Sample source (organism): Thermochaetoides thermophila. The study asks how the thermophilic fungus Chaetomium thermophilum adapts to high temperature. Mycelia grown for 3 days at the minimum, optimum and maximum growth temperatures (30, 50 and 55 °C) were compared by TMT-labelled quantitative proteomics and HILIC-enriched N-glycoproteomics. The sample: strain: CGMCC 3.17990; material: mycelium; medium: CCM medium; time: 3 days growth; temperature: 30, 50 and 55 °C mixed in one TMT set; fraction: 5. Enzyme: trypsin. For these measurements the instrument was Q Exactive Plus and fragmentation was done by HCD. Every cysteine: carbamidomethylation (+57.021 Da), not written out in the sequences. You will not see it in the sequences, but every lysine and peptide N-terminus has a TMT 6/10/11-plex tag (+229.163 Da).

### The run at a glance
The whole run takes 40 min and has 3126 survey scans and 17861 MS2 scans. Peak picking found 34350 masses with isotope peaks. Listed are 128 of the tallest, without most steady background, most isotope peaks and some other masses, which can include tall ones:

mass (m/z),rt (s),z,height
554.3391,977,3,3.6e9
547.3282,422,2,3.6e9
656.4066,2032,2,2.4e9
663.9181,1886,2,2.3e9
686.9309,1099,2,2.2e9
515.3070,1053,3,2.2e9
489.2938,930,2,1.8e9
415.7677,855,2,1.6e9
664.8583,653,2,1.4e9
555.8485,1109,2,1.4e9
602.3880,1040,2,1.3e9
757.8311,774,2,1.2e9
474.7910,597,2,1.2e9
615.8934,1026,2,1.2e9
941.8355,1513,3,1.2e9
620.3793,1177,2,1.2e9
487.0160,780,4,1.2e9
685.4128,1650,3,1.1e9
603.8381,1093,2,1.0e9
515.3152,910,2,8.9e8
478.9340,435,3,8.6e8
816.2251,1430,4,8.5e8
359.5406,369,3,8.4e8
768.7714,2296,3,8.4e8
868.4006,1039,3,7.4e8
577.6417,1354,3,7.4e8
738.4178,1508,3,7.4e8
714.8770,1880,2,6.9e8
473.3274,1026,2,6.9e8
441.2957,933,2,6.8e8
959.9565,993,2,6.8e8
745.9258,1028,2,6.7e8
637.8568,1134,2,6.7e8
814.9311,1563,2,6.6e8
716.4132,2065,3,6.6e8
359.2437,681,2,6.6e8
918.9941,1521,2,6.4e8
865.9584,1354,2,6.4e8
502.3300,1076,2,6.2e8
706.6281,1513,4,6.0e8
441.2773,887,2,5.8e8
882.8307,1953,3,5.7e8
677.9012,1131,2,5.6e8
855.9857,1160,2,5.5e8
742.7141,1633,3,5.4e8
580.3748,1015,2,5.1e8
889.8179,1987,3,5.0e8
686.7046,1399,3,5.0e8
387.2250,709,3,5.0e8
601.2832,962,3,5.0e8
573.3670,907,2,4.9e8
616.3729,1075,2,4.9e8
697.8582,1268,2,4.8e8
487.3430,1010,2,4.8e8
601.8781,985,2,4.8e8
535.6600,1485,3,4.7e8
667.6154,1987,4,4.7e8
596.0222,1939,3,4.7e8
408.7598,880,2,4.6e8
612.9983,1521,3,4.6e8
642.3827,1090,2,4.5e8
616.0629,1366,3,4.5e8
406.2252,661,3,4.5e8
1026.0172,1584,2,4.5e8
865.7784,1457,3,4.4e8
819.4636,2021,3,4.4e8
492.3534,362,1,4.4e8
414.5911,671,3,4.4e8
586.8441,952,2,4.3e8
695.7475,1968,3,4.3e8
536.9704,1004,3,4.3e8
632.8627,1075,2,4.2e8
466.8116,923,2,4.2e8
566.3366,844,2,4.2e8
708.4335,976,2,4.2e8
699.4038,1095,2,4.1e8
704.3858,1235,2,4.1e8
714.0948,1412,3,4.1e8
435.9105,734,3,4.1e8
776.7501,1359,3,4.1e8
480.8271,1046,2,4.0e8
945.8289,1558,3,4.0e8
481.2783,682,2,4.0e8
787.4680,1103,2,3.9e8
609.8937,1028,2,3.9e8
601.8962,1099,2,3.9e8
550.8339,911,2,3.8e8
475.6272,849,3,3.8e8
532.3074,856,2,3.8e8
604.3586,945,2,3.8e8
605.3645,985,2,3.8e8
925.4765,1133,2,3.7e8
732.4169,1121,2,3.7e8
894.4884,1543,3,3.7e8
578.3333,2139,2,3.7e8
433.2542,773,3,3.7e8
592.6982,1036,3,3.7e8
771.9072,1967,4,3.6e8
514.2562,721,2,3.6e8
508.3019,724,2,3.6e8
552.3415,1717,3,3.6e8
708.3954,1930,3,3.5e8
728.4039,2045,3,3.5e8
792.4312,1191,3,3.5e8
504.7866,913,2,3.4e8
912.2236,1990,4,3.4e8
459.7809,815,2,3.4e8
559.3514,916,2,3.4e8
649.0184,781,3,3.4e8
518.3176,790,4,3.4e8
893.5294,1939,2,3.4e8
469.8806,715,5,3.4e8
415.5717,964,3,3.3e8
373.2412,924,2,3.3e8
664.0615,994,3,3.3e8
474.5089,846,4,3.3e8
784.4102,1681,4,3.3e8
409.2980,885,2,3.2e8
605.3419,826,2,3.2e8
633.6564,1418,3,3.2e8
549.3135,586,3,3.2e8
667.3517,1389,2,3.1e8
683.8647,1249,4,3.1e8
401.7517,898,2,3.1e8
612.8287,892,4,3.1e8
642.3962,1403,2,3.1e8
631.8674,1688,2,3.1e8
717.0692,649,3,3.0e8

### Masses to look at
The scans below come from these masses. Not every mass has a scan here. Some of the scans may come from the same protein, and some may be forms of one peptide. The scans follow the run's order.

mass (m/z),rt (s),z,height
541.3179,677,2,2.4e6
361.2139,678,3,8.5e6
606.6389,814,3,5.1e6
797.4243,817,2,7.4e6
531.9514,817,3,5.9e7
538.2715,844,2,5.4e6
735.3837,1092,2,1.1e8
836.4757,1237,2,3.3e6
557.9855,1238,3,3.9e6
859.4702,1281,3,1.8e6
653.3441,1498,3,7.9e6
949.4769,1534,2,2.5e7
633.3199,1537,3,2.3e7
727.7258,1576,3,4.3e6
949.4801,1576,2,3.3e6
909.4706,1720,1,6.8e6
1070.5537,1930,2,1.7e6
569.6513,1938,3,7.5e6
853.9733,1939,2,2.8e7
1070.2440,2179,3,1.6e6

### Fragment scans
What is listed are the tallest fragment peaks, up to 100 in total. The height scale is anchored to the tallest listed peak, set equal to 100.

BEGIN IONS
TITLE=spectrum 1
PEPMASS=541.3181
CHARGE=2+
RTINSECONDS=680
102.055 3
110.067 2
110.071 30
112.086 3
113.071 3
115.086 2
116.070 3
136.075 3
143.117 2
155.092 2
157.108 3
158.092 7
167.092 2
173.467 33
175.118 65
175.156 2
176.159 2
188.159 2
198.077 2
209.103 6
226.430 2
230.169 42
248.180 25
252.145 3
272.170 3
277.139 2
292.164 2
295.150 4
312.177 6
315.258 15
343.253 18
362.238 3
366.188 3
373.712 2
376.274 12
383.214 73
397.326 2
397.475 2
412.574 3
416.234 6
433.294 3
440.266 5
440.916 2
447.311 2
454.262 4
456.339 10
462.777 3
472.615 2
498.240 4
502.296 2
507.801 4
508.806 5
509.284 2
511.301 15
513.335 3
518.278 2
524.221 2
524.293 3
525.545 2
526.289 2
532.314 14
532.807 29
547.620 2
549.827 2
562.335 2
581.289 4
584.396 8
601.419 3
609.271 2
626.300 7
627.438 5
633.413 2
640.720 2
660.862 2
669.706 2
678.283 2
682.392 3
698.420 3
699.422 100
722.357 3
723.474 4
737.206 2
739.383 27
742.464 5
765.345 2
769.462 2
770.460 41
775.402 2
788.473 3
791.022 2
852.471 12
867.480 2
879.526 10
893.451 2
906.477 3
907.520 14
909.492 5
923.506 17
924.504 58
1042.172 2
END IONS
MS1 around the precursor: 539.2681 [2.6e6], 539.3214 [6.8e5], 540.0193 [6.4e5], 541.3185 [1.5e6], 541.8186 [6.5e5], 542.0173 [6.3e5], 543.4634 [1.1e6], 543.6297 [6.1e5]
Call: ILQDAHR
Est. probability: 99%
From: GPI-anchored cell surface glycoprotein (CTHT_0026630, G0S6L4, Chaetomium thermophilum)
Ions assigned:
699.422	b4
383.214	y3
175.118	y1
230.169	cleaved tag
770.460	b5
110.071	H immonium
532.807	parent-NH3++
739.383	y6
343.253	b1
315.258	a1
907.520	b6
532.314	parent-H2O++
879.526	a6
456.339	b2
584.396	b3
626.300	y5
158.092	y1-NH3
209.103	internal AH
312.177	y2
742.464	a5
454.262	b6++
295.150	y2-NH3
498.240	y4
366.188	y3-NH3
722.357	y6-NH3
157.108	y1-H2O
112.086	R-NH3 immonium
682.392	b4-NH3
609.271	y5-NH3

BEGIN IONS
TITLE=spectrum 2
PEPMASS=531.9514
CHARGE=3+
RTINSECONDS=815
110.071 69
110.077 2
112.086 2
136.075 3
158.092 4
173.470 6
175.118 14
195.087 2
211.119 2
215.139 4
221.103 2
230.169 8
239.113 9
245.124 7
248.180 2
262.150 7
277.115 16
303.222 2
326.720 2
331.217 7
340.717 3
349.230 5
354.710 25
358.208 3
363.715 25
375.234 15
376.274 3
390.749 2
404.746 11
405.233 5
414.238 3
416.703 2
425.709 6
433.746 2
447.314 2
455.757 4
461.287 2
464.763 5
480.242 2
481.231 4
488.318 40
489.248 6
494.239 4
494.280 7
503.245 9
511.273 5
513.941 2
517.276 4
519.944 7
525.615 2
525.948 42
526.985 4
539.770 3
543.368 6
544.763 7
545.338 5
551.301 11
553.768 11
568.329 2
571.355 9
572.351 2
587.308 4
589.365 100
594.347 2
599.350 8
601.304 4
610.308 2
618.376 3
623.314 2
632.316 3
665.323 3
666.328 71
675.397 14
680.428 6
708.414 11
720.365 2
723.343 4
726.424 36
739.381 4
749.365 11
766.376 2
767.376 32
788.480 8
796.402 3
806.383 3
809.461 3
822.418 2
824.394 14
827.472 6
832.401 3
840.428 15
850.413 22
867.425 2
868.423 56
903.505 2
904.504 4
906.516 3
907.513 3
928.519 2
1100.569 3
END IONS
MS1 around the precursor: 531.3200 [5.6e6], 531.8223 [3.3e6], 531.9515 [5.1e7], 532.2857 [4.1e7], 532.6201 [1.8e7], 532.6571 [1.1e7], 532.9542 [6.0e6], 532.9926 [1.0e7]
Call: TYGDTTHTLISR
Est. probability: 99%
From: 4-hydroxyphenylpyruvate dioxygenase (CTHT_0002700, G0RZE7, Chaetomium thermophilum)
Ions assigned:
589.365	y5
666.328	b4
110.071	H immonium
868.423	b6
525.948	parent-H2O+++
488.318	y4
726.424	y6
767.376	b5
354.710	y6-H2O++
363.715	y6++
850.413	b6-H2O
840.428	a6
375.234	y3
175.118	y1
553.768	b8++
708.414	y6-H2O
551.301	b3
749.365	b5-H2O
503.245	b7++
571.355	y5-H2O
239.113	internal TH
230.169	cleaved tag
544.763	b8-H2O++
262.150	y2
245.124	y2-NH3
494.280	b2
331.217	b1
827.472	y7
464.763	y8++
405.233	y7-H2O++
158.092	y1-NH3
739.381	a5
455.757	y8-H2O++
601.304	b9-H2O++
494.239	b7-H2O++
215.139	internal TL
358.208	y3-NH3
632.316	y11++
136.075	Y immonium
414.238	y7++
1100.569	y10
809.461	y7-H2O
211.119	internal TH-CO
610.308	b9++
221.103	internal TH-H2O
112.086	R-NH3 immonium
928.519	y8
623.314	y11-H2O++
303.222	a1

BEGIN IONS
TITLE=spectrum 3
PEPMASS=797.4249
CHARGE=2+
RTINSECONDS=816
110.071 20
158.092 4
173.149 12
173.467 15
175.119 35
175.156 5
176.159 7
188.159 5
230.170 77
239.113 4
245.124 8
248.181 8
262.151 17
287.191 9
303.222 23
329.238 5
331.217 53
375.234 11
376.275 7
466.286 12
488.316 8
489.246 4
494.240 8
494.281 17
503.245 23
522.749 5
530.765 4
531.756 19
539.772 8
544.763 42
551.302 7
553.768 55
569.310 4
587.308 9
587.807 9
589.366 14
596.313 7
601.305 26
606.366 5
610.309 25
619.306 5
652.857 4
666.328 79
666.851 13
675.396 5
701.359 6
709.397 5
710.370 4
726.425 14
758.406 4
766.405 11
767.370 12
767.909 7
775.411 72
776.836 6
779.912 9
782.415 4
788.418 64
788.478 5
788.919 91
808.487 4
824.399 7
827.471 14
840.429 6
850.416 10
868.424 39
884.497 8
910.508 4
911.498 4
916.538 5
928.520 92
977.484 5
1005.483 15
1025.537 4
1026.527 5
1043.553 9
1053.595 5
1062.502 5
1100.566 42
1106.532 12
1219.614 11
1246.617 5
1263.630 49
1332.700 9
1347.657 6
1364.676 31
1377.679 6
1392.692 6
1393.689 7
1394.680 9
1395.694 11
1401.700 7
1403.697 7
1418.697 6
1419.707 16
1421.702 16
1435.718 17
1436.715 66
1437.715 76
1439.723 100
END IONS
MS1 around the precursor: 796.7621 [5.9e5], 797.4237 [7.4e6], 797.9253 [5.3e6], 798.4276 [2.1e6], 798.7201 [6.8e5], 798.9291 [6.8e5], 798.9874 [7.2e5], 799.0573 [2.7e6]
The same neutral mass as scan 2, at another charge and at about the same time. The peaks in common include that scan's y2, y3, y4, y5, y6, y7, y8 and y10.
Call: TYGDTTHTLISR
Est. probability: 99%
From: 4-hydroxyphenylpyruvate dioxygenase (CTHT_0002700, G0RZE7, Chaetomium thermophilum)
Ions assigned:
928.520	y8
788.919	parent-H2O++ 13C
666.328	b4
230.170	cleaved tag
788.418	parent-H2O++
553.768	b8++
331.217	b1
1263.630	y11
544.763	b8-H2O++
1100.566	y10
868.424	b6
175.119	y1
601.305	b9-H2O++
610.309	b9++
303.222	a1
503.245	b7++
110.071	H immonium
262.151	y2
494.281	b2
1005.483	b7
726.425	y6
827.471	y7
589.366	y5
666.851	b10++
767.370	b5
466.286	a2
1106.532	b8
1219.614	b9
375.234	y3
850.416	b6-H2O
1332.700	b10
1043.553	y9
488.316	y4
494.240	b7-H2O++
245.124	y2-NH3
551.302	b3
840.429	a6
701.359	b11-H2O++
709.397	y6-NH3
1026.527	y9-NH3
977.484	a7
911.498	y8-NH3
1025.537	y9-H2O
710.370	b11++
158.092	y1-NH3
239.113	internal TH
910.508	y8-H2O

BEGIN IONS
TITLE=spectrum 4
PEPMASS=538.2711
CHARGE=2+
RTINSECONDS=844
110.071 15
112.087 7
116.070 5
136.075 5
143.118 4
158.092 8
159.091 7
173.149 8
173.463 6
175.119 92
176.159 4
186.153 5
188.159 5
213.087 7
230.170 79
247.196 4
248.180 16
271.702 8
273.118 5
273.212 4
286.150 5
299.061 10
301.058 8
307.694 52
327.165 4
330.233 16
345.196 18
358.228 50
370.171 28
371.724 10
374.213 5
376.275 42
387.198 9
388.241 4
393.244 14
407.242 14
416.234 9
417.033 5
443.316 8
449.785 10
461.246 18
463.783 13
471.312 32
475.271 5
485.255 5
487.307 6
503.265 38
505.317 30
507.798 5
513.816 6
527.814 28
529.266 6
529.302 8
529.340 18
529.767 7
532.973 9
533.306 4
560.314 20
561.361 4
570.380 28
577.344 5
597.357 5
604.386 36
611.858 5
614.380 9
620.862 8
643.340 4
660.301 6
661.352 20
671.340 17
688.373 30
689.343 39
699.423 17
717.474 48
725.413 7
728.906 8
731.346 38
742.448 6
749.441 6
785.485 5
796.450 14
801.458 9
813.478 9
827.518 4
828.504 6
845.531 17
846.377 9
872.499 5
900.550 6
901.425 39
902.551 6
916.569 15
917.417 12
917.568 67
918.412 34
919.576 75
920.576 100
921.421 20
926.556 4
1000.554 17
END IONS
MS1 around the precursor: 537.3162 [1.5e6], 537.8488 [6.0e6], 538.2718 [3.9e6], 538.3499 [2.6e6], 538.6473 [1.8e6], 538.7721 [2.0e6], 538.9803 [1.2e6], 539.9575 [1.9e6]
Call: DASWPDR
Est. probability: 90%
From: thioredoxin-disulfide reductase (NADPH) (CTHT_0059240, G0SD78, Chaetomium thermophilum)
Ions assigned:
175.119	y1
230.170	cleaved tag
689.343	b4
901.425	b6
503.265	b3
731.346	y6
370.171	y3-NH3
661.352	a4
345.196	b1
671.340	b4-H2O
387.198	y3
416.234	b2
158.092	y1-NH3
159.091	W immonium
112.087	R-NH3 immonium
529.767	parent-H2O++ 13C
529.266	parent-H2O++
475.271	a3
485.255	b3-H2O
273.118	y2-NH3
388.241	a2

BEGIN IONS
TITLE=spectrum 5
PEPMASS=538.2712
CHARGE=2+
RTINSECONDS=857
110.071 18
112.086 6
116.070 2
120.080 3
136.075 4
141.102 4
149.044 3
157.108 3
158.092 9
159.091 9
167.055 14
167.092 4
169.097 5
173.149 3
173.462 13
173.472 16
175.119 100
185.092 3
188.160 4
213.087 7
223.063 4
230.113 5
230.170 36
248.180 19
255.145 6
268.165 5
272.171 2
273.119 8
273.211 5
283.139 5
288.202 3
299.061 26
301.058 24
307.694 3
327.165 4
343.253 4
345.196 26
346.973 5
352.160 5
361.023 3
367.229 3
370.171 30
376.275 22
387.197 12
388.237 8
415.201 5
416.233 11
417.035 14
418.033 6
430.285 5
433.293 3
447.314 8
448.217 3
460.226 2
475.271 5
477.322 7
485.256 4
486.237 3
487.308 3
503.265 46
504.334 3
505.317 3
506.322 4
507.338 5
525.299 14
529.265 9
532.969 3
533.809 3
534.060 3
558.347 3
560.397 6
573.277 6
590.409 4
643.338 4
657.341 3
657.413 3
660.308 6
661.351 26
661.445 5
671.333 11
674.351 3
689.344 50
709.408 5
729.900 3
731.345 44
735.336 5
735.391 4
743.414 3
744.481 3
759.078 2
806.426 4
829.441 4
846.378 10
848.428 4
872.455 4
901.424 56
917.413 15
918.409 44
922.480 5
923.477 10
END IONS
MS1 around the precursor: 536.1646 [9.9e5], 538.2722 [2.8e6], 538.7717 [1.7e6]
Same precursor as scan 4 and at about the same time. Recurring here: scan 4's b1, b2, b3, b4, b6, y1, y3 and y6.
Call: DASWPDR
Est. probability: 95%
From: thioredoxin-disulfide reductase (NADPH) (CTHT_0059240, G0SD78, Chaetomium thermophilum)
Ions assigned:
175.119	y1
901.424	b6
689.344	b4
503.265	b3
731.345	y6
230.170	cleaved tag
370.171	y3-NH3
661.351	a4
345.196	b1
387.197	y3
416.233	b2
671.333	b4-H2O
159.091	W immonium
158.092	y1-NH3
529.265	parent-H2O++
388.237	a2
273.119	y2-NH3
213.087	internal PD
660.308	y5
112.086	R-NH3 immonium
573.277	y4
475.271	a3
485.256	b3-H2O
185.092	internal PD-CO
157.108	y1-H2O

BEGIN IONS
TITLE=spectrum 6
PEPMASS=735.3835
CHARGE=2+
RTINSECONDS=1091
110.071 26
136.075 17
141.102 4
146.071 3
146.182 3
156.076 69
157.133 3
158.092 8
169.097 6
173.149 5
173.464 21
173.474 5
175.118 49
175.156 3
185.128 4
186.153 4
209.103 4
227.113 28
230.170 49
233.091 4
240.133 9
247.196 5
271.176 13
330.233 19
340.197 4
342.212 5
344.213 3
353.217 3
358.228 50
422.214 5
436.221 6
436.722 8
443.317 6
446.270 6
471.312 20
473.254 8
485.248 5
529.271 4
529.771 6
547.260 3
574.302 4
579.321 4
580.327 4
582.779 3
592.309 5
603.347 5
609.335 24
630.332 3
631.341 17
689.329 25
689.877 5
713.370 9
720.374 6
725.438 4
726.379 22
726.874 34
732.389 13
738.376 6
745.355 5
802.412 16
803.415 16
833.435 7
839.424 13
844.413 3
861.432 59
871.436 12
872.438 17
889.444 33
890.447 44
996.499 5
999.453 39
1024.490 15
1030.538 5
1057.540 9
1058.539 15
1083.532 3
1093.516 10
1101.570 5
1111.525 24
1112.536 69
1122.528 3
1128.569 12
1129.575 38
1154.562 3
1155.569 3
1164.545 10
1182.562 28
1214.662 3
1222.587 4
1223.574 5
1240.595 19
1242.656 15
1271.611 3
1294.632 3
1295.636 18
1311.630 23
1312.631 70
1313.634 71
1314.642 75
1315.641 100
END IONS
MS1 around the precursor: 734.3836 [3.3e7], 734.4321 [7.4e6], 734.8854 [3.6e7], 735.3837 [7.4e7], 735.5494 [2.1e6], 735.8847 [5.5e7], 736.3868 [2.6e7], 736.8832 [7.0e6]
Call: QICTEYSALR
Est. probability: 99%
From: 4-hydroxyphenylpyruvate dioxygenase (CTHT_0002700, G0RZE7, Chaetomium thermophilum)
Ions assigned:
1112.536	y9
861.432	b5
358.228	b1
175.118	y1
230.170	cleaved tag
999.453	y8
726.874	parent-NH3++
1182.562	b8
1111.525	b7
609.335	y5
726.379	parent-H2O++
471.312	b2
330.233	a1
1295.636	b9
136.075	Y immonium
631.341	b3
1024.490	b6
271.176	y2-NH3
732.389	b4
839.424	y7
1093.516	b7-H2O
1164.545	b8-H2O
158.092	y1-NH3
833.435	a5
738.376	y6
446.270	y4
443.317	a2
996.499	a6
592.309	y5-NH3
603.347	a3
342.212	y3-NH3
1155.569	a8 13C
1154.562	a8
1083.532	a7

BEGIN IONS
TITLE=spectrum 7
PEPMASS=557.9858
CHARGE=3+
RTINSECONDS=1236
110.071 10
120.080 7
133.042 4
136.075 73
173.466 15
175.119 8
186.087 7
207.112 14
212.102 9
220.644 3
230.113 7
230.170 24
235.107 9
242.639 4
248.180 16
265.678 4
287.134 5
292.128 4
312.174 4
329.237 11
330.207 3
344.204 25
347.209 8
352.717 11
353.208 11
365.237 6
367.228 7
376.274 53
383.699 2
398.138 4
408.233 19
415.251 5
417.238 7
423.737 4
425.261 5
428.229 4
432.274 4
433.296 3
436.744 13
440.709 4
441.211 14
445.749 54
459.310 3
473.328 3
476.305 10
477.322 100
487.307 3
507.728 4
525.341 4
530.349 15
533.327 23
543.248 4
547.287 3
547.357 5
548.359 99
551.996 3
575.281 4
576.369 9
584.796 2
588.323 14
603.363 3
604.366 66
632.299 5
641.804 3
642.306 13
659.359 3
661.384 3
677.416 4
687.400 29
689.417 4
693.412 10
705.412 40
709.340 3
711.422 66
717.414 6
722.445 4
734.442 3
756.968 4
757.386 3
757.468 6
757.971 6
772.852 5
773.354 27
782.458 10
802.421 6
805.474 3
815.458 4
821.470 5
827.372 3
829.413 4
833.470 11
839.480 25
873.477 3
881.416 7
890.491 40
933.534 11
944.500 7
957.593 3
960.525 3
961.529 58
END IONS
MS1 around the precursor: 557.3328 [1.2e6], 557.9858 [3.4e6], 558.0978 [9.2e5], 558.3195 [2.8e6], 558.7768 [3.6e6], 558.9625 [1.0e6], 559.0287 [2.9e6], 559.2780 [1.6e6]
Call: VFGATQGAYATK
Est. probability: 99%
From: thioredoxin-disulfide reductase (NADPH) (CTHT_0059240, G0SD78, Chaetomium thermophilum)
Ions assigned:
477.322	y2
548.359	y3
136.075	Y immonium
711.422	y4
604.366	b4
961.529	b8
376.274	y1
705.412	b5
890.491	b7
687.400	b5-H2O
839.480	y6
230.170	cleaved tag
533.327	b3
530.349	y3-H2O
207.112	internal AY-CO
833.470	b6
329.237	b1
933.534	a8
693.412	y4-H2O
782.458	y5
476.305	b2
212.102	internal TQ-H2O
235.107	internal AY
576.369	a4
347.209	y4-H2O++
944.500	b8-NH3
230.113	internal TQ
186.087	internal QG
120.080	F immonium
821.470	y6-H2O
287.134	internal TQG
815.458	b6-H2O
265.678	y3-H2O++
677.416	a5
292.128	internal GAY
459.310	y2-H2O
805.474	a6

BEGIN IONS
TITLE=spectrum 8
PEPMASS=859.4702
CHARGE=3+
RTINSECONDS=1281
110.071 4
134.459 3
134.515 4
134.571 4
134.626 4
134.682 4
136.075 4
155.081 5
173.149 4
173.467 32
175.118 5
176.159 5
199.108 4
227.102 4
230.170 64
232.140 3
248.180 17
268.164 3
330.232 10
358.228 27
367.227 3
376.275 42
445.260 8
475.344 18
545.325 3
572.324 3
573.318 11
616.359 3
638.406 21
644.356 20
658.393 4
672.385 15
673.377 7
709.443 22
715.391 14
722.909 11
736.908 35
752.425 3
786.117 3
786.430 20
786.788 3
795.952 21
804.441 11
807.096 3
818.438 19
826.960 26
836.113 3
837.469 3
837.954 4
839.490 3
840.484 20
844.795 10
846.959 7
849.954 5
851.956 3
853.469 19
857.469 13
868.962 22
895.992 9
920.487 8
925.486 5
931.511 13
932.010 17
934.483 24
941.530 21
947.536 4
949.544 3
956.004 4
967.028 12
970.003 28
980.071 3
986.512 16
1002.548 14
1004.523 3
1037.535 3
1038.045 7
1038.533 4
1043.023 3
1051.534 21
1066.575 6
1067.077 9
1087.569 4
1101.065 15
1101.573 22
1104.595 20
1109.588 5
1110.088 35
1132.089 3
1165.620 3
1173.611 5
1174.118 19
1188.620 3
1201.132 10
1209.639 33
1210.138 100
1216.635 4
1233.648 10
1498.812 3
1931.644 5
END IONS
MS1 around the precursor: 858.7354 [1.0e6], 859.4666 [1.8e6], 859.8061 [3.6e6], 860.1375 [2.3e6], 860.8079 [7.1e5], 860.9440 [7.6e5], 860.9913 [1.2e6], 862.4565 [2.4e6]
Call: QSQAAAAEKEYTMAYVK
Est. probability: 99%
From: Uncharacterized protein (CTHT_0025970, G0S697, Chaetomium thermophilum)
Ions assigned:
230.170	cleaved tag
376.275	y1
1110.088	y16++
736.908	b10++
970.003	b14++
358.228	b1
934.483	b13++
709.443	y4
868.962	b12++
1101.573	y16-NH3++
638.406	y3
795.952	y9++
1051.534	b15++
941.530	y6
644.356	b4
840.484	y5
1104.595	y7
786.430	b6
853.469	parent-H2O+++
818.438	b11++
475.344	y2
932.010	y12++ 13C
986.512	b8
672.385	b9++
1101.065	b16++
715.391	b5
1002.548	y14++
931.511	y12++
857.469	b7
967.028	y13++
573.318	b3
1233.648	y8
330.232	a1
1067.077	y15++ 13C
895.992	y11++
445.260	b2
1066.575	y15++
925.486	b13-H2O++
1087.569	y7-NH3
136.075	Y immonium
851.956	y10-NH3++
545.325	a3
616.359	a4
1043.023	b15-NH3++

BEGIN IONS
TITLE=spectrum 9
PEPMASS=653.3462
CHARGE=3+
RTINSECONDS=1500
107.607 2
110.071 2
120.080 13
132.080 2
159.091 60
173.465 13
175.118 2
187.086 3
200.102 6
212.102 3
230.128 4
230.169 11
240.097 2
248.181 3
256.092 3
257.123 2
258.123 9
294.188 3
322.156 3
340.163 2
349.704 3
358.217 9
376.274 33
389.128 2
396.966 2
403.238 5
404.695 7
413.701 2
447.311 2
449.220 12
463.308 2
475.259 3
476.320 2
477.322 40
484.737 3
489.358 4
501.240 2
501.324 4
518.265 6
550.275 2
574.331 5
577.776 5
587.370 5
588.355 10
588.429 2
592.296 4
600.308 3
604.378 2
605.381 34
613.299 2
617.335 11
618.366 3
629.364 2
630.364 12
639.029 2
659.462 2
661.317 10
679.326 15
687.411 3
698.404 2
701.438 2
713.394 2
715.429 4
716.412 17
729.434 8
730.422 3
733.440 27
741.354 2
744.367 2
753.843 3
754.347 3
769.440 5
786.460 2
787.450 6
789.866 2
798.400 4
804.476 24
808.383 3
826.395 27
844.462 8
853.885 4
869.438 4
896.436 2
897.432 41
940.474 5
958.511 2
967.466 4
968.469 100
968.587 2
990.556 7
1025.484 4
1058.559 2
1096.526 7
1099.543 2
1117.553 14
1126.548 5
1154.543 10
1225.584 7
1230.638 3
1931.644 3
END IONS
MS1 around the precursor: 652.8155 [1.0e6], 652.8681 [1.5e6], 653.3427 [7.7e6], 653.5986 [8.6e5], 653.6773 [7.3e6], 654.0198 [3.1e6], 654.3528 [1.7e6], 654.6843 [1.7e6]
Call: TCTSFAAWAQQTK
Est. probability: 99%
From: Sulfhydryl oxidase (CTHT_0048490, G0SB10, Chaetomium thermophilum)
Ions assigned:
968.469	b7
159.091	W immonium
897.432	b6
477.322	y2
605.381	y3
376.274	y1
826.395	b5
733.440	y4
804.476	y5
716.412	y4-NH3
679.326	b4
120.080	F immonium
230.169	cleaved tag
661.317	b4-H2O
588.355	y3-NH3
1154.543	b8
358.217	y4-H2O++
258.123	internal AW
1225.584	b9
990.556	y6
200.102	internal AQ
787.450	y5-NH3
587.370	y3-H2O
940.474	a7
1126.548	a8
798.400	a5
230.128	internal AW-CO
869.438	a6
592.296	b3
715.429	y4-H2O
294.188	y3-H2O++
808.383	b5-H2O
786.460	y5-H2O
257.123	internal QQ

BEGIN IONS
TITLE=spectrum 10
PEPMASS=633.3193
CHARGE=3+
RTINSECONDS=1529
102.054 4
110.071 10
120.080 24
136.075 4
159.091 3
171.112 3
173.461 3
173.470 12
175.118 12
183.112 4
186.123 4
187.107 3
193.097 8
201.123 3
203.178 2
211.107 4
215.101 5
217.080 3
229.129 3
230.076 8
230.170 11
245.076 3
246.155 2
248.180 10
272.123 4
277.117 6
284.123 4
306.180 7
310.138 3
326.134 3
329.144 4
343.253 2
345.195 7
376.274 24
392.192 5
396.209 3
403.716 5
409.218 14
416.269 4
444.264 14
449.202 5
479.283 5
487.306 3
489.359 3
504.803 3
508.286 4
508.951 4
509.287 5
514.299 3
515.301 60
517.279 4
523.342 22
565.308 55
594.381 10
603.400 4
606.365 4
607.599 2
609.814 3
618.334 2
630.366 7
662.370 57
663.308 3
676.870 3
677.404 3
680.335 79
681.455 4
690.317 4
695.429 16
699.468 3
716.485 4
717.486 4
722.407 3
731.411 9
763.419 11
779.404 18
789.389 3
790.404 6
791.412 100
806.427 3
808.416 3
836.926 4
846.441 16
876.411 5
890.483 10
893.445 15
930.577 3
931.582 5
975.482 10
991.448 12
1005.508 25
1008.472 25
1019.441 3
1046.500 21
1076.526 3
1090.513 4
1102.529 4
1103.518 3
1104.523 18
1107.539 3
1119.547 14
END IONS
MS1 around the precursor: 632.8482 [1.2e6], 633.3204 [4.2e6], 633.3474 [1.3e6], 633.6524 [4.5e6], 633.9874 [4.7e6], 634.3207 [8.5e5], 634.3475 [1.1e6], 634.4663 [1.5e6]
Call: DVAFEVDNVDGVYAR
Est. probability: 99%
From: 4-hydroxyphenylpyruvate dioxygenase (CTHT_0002700, G0RZE7, Chaetomium thermophilum)
Ions assigned:
791.412	b5
680.335	y6
515.301	b3
662.370	b4
565.308	y5
1008.472	y9
1005.508	b7
120.080	F immonium
779.404	y7
893.445	y8
444.264	b2
1119.547	b8
409.218	y3
175.118	y1
991.448	y9-NH3
230.170	cleaved tag
763.419	a5
890.483	b6
230.076	internal DN
345.195	b1
277.117	internal FE
876.411	y8-NH3
215.101	internal VD
392.192	y3-NH3
136.075	Y immonium
102.054	E immonium
329.144	internal VDN
1090.513	y10-NH3
1102.529	b8-NH3
272.123	internal VDG
508.286	y4
416.269	a2
663.308	y6-NH3
229.129	y2-NH3
1107.539	y10
487.306	a3
187.107	internal VD-CO
171.112	internal VA
246.155	y2
Likely co-fragmented peptide: ADTLTDEEVTAFK (3+), giving y1 376.274, b3 517.279, y2 523.342, y3 594.381, b4 630.366, y4 695.429, b5 731.411, b6 846.441, b7 975.482, b8 1104.523

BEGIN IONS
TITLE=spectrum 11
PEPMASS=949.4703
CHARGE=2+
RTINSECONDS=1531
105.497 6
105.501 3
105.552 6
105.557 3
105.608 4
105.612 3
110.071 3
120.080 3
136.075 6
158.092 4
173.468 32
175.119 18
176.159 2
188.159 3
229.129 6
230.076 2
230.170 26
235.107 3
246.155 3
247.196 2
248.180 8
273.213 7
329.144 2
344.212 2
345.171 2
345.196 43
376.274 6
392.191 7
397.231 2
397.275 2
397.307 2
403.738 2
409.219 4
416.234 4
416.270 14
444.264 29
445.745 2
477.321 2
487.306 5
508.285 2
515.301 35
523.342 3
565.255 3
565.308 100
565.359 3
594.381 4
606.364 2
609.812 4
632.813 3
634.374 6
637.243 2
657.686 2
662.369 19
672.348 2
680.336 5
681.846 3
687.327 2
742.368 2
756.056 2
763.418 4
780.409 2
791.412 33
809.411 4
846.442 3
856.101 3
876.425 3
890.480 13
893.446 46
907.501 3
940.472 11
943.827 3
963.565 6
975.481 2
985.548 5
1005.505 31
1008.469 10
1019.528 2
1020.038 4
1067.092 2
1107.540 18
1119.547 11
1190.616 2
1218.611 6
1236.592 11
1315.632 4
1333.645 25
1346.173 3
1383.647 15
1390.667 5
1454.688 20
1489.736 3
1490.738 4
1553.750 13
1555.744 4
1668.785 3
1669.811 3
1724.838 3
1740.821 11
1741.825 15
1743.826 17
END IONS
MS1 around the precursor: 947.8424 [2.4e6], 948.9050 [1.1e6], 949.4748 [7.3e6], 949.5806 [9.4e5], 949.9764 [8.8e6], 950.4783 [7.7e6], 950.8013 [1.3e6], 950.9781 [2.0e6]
The same neutral mass as scan 10, at another charge and at about the same time. Recurring here: scan 10's y2, y3, y4, y5, y6, y8, y9 and y10.
Call: DVAFEVDNVDGVYAR
Est. probability: 90%
From: 4-hydroxyphenylpyruvate dioxygenase (CTHT_0002700, G0RZE7, Chaetomium thermophilum)
Ions assigned:
565.308	y5
893.446	y8
345.196	b1
515.301	b3
791.412	b5
1005.505	b7
444.264	b2
230.170	cleaved tag
1333.645	b10
1454.688	y13
662.369	b4
175.119	y1
1107.540	y10
1383.647	y12
416.270	a2
890.480	b6
1553.750	y14
1236.592	y11
1119.547	b8
940.472	parent-H2O++
1008.469	y9
392.191	y3-NH3
229.129	y2-NH3
136.075	Y immonium
634.374	a4
1218.611	b9
487.306	a3
1390.667	b11
680.336	y6
763.418	a5
409.219	y3
1315.632	b10-H2O
1490.738	b12 13C
158.092	y1-NH3
1489.736	b12
876.425	y8-NH3
120.080	F immonium
235.107	internal YA
246.155	y2
329.144	internal VDN
1190.616	a9
508.285	y4
230.076	internal DN

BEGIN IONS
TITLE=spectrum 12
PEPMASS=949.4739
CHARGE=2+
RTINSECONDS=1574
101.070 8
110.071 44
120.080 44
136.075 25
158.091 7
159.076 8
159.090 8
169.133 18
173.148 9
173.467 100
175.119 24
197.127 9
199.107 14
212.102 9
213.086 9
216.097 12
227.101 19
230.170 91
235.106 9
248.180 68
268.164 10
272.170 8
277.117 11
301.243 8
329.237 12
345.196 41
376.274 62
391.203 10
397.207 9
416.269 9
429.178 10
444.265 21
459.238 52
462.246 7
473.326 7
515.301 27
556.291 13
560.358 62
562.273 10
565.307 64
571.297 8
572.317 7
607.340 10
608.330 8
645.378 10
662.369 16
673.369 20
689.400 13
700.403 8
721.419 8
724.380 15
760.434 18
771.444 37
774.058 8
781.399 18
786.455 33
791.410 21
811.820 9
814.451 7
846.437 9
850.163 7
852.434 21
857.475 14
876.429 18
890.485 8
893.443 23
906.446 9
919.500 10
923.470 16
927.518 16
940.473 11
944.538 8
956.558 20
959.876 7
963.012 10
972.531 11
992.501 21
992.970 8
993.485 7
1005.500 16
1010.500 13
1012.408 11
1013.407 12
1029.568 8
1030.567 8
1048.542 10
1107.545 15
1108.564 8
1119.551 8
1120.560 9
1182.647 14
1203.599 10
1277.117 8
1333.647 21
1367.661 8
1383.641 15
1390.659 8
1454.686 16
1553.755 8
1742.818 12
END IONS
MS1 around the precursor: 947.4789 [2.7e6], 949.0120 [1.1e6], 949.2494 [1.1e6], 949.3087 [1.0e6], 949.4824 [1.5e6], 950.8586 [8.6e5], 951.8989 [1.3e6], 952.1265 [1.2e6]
The same neutral mass as scan 10, at another charge. Shared peaks include that scan's b5, b6, b7, b8, y1, y5, y8 and y10.
Call: DVAFEVDNVDGVYAR
Est. probability: 99%
From: 4-hydroxyphenylpyruvate dioxygenase (CTHT_0002700, G0RZE7, Chaetomium thermophilum)
Ions assigned:
230.170	cleaved tag
565.307	y5
120.080	F immonium
345.196	b1
515.301	b3
136.075	Y immonium
175.119	y1
893.443	y8
1333.647	b10
444.265	b2
791.410	b5
1005.500	b7
1454.686	y13
662.369	b4
1383.641	y12
1107.545	y10
940.473	parent-H2O++
1120.560	b8 13C
416.269	a2
1390.659	b11
1553.755	y14
1119.551	b8
890.485	b6
158.091	y1-NH3

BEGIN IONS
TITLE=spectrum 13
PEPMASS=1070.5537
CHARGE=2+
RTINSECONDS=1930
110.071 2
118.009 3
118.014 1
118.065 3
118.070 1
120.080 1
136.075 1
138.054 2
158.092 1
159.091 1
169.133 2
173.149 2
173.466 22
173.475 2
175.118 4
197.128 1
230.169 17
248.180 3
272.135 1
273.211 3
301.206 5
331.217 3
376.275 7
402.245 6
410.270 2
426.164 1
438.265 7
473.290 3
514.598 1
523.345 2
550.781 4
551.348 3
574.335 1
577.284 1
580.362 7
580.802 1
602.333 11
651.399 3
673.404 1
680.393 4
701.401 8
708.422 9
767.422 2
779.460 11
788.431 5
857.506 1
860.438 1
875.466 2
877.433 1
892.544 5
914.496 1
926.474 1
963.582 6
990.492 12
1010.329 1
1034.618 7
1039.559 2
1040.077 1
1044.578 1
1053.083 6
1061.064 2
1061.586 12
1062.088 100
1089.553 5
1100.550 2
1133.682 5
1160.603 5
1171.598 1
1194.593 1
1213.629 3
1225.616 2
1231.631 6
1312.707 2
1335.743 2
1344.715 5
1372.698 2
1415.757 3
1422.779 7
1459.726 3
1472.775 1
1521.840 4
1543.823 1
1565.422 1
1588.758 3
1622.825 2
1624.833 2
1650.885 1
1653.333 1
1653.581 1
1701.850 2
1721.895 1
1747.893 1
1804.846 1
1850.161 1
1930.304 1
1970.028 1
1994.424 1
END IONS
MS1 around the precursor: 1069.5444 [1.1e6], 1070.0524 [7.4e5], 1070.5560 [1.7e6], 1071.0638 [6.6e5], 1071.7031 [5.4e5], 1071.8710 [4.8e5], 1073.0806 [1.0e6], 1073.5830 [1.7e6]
Call: AHLESFGELVYFDINR with an M+1 precursor
Est. probability: 99%
From: Uncharacterized protein (CTHT_0025970, G0S697, Chaetomium thermophilum)
Ions assigned:
230.169	cleaved tag
438.265	b2
402.245	y3
301.206	b1
175.118	y1
550.781	b8++
680.393	b4
273.211	a1
551.348	b3
1459.726	y12
1588.758	y13
1213.629	b9
1100.550	b8
1061.064	parent-H2O++
1622.825	b12
1039.559	y8
1225.616	y10
1701.850	y14
767.422	b5
410.270	a2
1312.707	b10
1372.698	y11
110.071	H immonium
926.474	y7
272.135	y2-NH3
120.080	F immonium
914.496	b6
158.092	y1-NH3
136.075	Y immonium
860.438	b13-H2O++

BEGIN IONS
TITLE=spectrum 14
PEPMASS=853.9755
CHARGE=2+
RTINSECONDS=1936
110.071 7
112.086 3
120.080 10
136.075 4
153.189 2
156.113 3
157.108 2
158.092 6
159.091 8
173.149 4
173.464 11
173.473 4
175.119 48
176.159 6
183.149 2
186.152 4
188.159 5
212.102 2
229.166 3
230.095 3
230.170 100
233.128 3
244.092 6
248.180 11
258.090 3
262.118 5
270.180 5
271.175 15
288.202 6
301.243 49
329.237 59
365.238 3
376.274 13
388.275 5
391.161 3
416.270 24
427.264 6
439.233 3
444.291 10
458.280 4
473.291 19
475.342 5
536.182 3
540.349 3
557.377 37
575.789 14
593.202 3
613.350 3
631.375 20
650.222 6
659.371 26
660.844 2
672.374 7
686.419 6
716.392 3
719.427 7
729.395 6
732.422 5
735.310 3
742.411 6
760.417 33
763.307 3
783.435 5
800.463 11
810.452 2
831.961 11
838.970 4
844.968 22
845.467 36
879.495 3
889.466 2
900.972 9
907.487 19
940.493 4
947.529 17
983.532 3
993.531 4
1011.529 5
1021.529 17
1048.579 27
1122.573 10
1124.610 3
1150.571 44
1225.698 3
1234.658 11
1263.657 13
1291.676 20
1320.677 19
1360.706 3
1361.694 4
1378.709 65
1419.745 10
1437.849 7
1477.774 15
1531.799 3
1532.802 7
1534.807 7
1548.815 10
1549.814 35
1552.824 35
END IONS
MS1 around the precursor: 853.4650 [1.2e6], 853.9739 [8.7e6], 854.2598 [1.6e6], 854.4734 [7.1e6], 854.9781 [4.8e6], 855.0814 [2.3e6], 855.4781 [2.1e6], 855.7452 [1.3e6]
Call: VSGWTFNEIGVLR
Est. probability: 99%
From: Dolichyl-diphosphooligosaccharide--protein glycosyltransferase subunit WBP1 (CTHT_0008130, G0RZZ1, Chaetomium thermophilum)
Ions assigned:
230.170	cleaved tag
1378.709	y12
329.237	b1
301.243	a1
175.119	y1
1150.571	b8
557.377	y5
845.467	parent-NH3++
760.417	b5
1048.579	y9
659.371	b4
416.270	b2
844.968	parent-H2O++
1291.676	y11
631.375	a4
907.487	b6
473.291	b3
1320.677	b10
1021.529	b7
947.529	y8
271.175	y2-NH3
1263.657	b9
800.463	y7
1234.658	y10
444.291	y4
120.080	F immonium
1122.573	a8
1419.745	b11
159.091	W immonium
158.092	y1-NH3
686.419	y6
288.202	y2
742.411	b5-H2O
427.264	y4-NH3
244.092	internal NE
262.118	internal FN
783.435	y7-NH3
270.180	internal IGV
388.275	a2
732.422	a5
1361.694	y12-NH3
993.531	a7
391.161	internal FNE
540.349	y5-NH3
879.495	a6
1360.706	y12-H2O
112.086	R-NH3 immonium
157.108	y1-H2O

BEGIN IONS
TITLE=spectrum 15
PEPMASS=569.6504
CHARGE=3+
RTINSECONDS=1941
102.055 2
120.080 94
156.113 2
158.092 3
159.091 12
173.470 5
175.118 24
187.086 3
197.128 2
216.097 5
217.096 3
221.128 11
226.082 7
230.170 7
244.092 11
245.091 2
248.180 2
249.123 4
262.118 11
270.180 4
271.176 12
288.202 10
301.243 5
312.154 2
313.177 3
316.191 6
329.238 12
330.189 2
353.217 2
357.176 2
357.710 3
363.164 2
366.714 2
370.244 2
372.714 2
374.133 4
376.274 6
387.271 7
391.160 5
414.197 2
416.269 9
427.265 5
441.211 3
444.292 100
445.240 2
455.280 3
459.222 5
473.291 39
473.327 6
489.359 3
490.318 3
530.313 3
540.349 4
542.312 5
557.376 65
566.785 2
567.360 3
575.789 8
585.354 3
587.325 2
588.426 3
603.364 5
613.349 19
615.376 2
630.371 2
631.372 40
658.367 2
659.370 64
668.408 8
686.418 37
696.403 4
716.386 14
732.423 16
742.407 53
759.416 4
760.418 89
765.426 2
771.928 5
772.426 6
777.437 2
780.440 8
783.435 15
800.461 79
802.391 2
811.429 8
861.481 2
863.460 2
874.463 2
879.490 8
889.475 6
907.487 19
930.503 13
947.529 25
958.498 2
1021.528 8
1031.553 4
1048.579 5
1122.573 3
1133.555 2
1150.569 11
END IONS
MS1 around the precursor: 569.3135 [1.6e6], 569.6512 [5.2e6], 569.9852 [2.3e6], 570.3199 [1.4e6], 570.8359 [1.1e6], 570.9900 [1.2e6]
The same neutral mass as scan 14, in a different charge state and at about the same time. Recurring here: that scan's y1, y2, y4, y5, y6, y7, y8 and y9.
Call: VSGWTFNEIGVLR
Est. probability: 99%
From: Dolichyl-diphosphooligosaccharide--protein glycosyltransferase subunit WBP1 (CTHT_0008130, G0RZZ1, Chaetomium thermophilum)
Ions assigned:
444.292	y4
120.080	F immonium
760.418	b5
800.461	y7
557.376	y5
659.370	b4
742.407	b5-H2O
631.372	a4
473.291	b3
686.418	y6
947.529	y8
175.118	y1
907.487	b6
732.423	a5
783.435	y7-NH3
930.503	y8-NH3
271.176	y2-NH3
159.091	W immonium
329.238	b1
262.118	internal FN
221.128	internal TF-CO
244.092	internal NE
1150.569	b8
288.202	y2
416.269	b2
879.490	a6
1021.528	b7
668.408	y6-H2O
226.082	internal NE-H2O
230.170	cleaved tag
387.271	y3
889.475	b6-H2O
301.243	a1
1048.579	y9
216.097	internal NE-CO
391.160	internal FNE
427.265	y4-NH3
249.123	internal TF
270.180	internal IGV
1031.553	y9-NH3
540.349	y5-NH3
158.092	y1-NH3
1122.573	a8
455.280	b3-H2O
414.197	internal NEIG
363.164	internal TFN
102.055	E immonium
357.176	internal NEI
370.244	y3-NH3

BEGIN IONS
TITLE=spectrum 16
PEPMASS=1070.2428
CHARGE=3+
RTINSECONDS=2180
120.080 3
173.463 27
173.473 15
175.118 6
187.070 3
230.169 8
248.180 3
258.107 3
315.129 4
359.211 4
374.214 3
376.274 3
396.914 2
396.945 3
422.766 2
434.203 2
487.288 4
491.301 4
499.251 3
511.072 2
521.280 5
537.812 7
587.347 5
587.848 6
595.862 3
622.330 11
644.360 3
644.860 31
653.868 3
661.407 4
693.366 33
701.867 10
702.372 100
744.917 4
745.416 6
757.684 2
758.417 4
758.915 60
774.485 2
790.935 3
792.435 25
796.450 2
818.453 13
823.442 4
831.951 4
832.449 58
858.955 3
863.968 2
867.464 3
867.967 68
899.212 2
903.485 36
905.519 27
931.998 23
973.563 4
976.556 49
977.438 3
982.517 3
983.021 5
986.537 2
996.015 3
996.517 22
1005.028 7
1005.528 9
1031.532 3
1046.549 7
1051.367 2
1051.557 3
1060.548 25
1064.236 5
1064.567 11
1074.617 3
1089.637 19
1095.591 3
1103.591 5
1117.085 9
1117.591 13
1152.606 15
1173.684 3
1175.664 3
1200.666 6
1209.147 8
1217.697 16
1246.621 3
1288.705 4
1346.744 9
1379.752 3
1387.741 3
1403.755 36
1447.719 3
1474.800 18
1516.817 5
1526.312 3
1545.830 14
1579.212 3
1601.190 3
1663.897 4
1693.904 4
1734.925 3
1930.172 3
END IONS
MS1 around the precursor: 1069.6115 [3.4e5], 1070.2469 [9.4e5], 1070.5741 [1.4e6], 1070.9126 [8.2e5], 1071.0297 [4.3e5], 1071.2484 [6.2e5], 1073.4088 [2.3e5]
Call: EQKETVDDLFAAGEQLALVATFQAR
Est. probability: 99%
From: Dolichyl-diphosphooligosaccharide--protein glycosyltransferase subunit WBP1 (CTHT_0008130, G0RZZ1, Chaetomium thermophilum)
Ions assigned:
702.372	b8++
867.967	b11++
758.915	b9++
832.449	b10++
976.556	y9
903.485	b12++
693.366	y6
644.860	b7++
905.519	y8
792.435	y7
1060.548	b15++
931.998	b13++
996.517	b14++
1089.637	y10
1474.800	y14
1217.697	y11
1152.606	b17++
1545.830	y15
1117.591	b16++ 13C
1064.567	parent-NH3+++
622.330	y5
1346.744	y12
1117.085	b16++
230.169	cleaved tag
1209.147	b18++
537.812	b5++
175.118	y1
1200.666	y11-NH3
587.848	b6++ 13C
1516.817	b9
521.280	y4
1064.236	parent-H2O+++
587.347	b6++
315.129	internal GEQ
823.442	b10-H2O++
973.563	b4
487.288	b4++
1663.897	b10
1288.705	b7
359.211	b1
120.080	F immonium
1173.684	b6
374.214	y3
858.955	b11-H2O++
1734.925	b11
1074.617	b5
187.070	internal GE
258.107	internal EQ
422.766	b3++

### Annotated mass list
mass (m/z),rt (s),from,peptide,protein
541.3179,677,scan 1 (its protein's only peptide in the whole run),ILQDAHR,GPI-anchored cell surface glycoprotein (G0S6L4) (rests on one peptide)
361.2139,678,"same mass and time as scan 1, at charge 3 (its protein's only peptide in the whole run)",ILQDAHR,GPI-anchored cell surface glycoprotein (G0S6L4) (rests on one peptide)
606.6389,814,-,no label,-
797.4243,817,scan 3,TYGDTTHTLISR,4-hydroxyphenylpyruvate dioxygenase (G0RZE7)
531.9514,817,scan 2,TYGDTTHTLISR,4-hydroxyphenylpyruvate dioxygenase (G0RZE7)
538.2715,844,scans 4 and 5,DASWPDR,thioredoxin-disulfide reductase (NADPH) (G0SD78)
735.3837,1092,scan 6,QICTEYSALR,4-hydroxyphenylpyruvate dioxygenase (G0RZE7)
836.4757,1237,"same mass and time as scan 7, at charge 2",VFGATQGAYATK,thioredoxin-disulfide reductase (NADPH) (G0SD78)
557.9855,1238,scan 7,VFGATQGAYATK,thioredoxin-disulfide reductase (NADPH) (G0SD78)
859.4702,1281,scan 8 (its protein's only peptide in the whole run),QSQAAAAEKEYTMAYVK,Uncharacterized protein (G0S697) (rests on one peptide)
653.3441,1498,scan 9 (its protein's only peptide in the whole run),TCTSFAAWAQQTK,Sulfhydryl oxidase (G0SB10) (rests on one peptide)
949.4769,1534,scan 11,DVAFEVDNVDGVYAR,4-hydroxyphenylpyruvate dioxygenase (G0RZE7)
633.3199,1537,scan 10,DVAFEVDNVDGVYAR,4-hydroxyphenylpyruvate dioxygenase (G0RZE7)
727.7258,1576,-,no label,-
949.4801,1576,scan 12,DVAFEVDNVDGVYAR,4-hydroxyphenylpyruvate dioxygenase (G0RZE7)
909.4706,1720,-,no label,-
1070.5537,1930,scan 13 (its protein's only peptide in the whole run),AHLESFGELVYFDINR with an M+1 precursor,Uncharacterized protein (G0S697) (rests on one peptide)
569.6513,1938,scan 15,VSGWTFNEIGVLR,Dolichyl-diphosphooligosaccharide--protein glycosyltransferase subunit WBP1 (G0RZZ1)
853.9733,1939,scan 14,VSGWTFNEIGVLR,Dolichyl-diphosphooligosaccharide--protein glycosyltransferase subunit WBP1 (G0RZZ1)
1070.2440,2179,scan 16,EQKETVDDLFAAGEQLALVATFQAR,Dolichyl-diphosphooligosaccharide--protein glycosyltransferase subunit WBP1 (G0RZZ1)

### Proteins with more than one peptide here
- Scans 2, 3, 6, 10, 11 and 12: 3 peptides of 4-hydroxyphenylpyruvate dioxygenase (CTHT_0002700, G0RZE7, Chaetomium thermophilum). These scans cover residues 115-129, 159-170 and 236-245 of its 403 residues.
- Scans 4, 5 and 7: 2 peptides of thioredoxin-disulfide reductase (NADPH) (CTHT_0059240, G0SD78, Chaetomium thermophilum). These scans cover residues 88-99 and 195-201 of its 694 residues.
- Scans 8 and 13: 2 peptides of Uncharacterized protein (CTHT_0025970, G0S697, Chaetomium thermophilum). These scans cover residues 389-405 and 418-433 of its 530 residues.
- Scans 14, 15 and 16: 2 peptides of Dolichyl-diphosphooligosaccharide--protein glycosyltransferase subunit WBP1 (CTHT_0008130, G0RZZ1, Chaetomium thermophilum). These scans cover residues 224-248 and 290-302 of its 476 residues.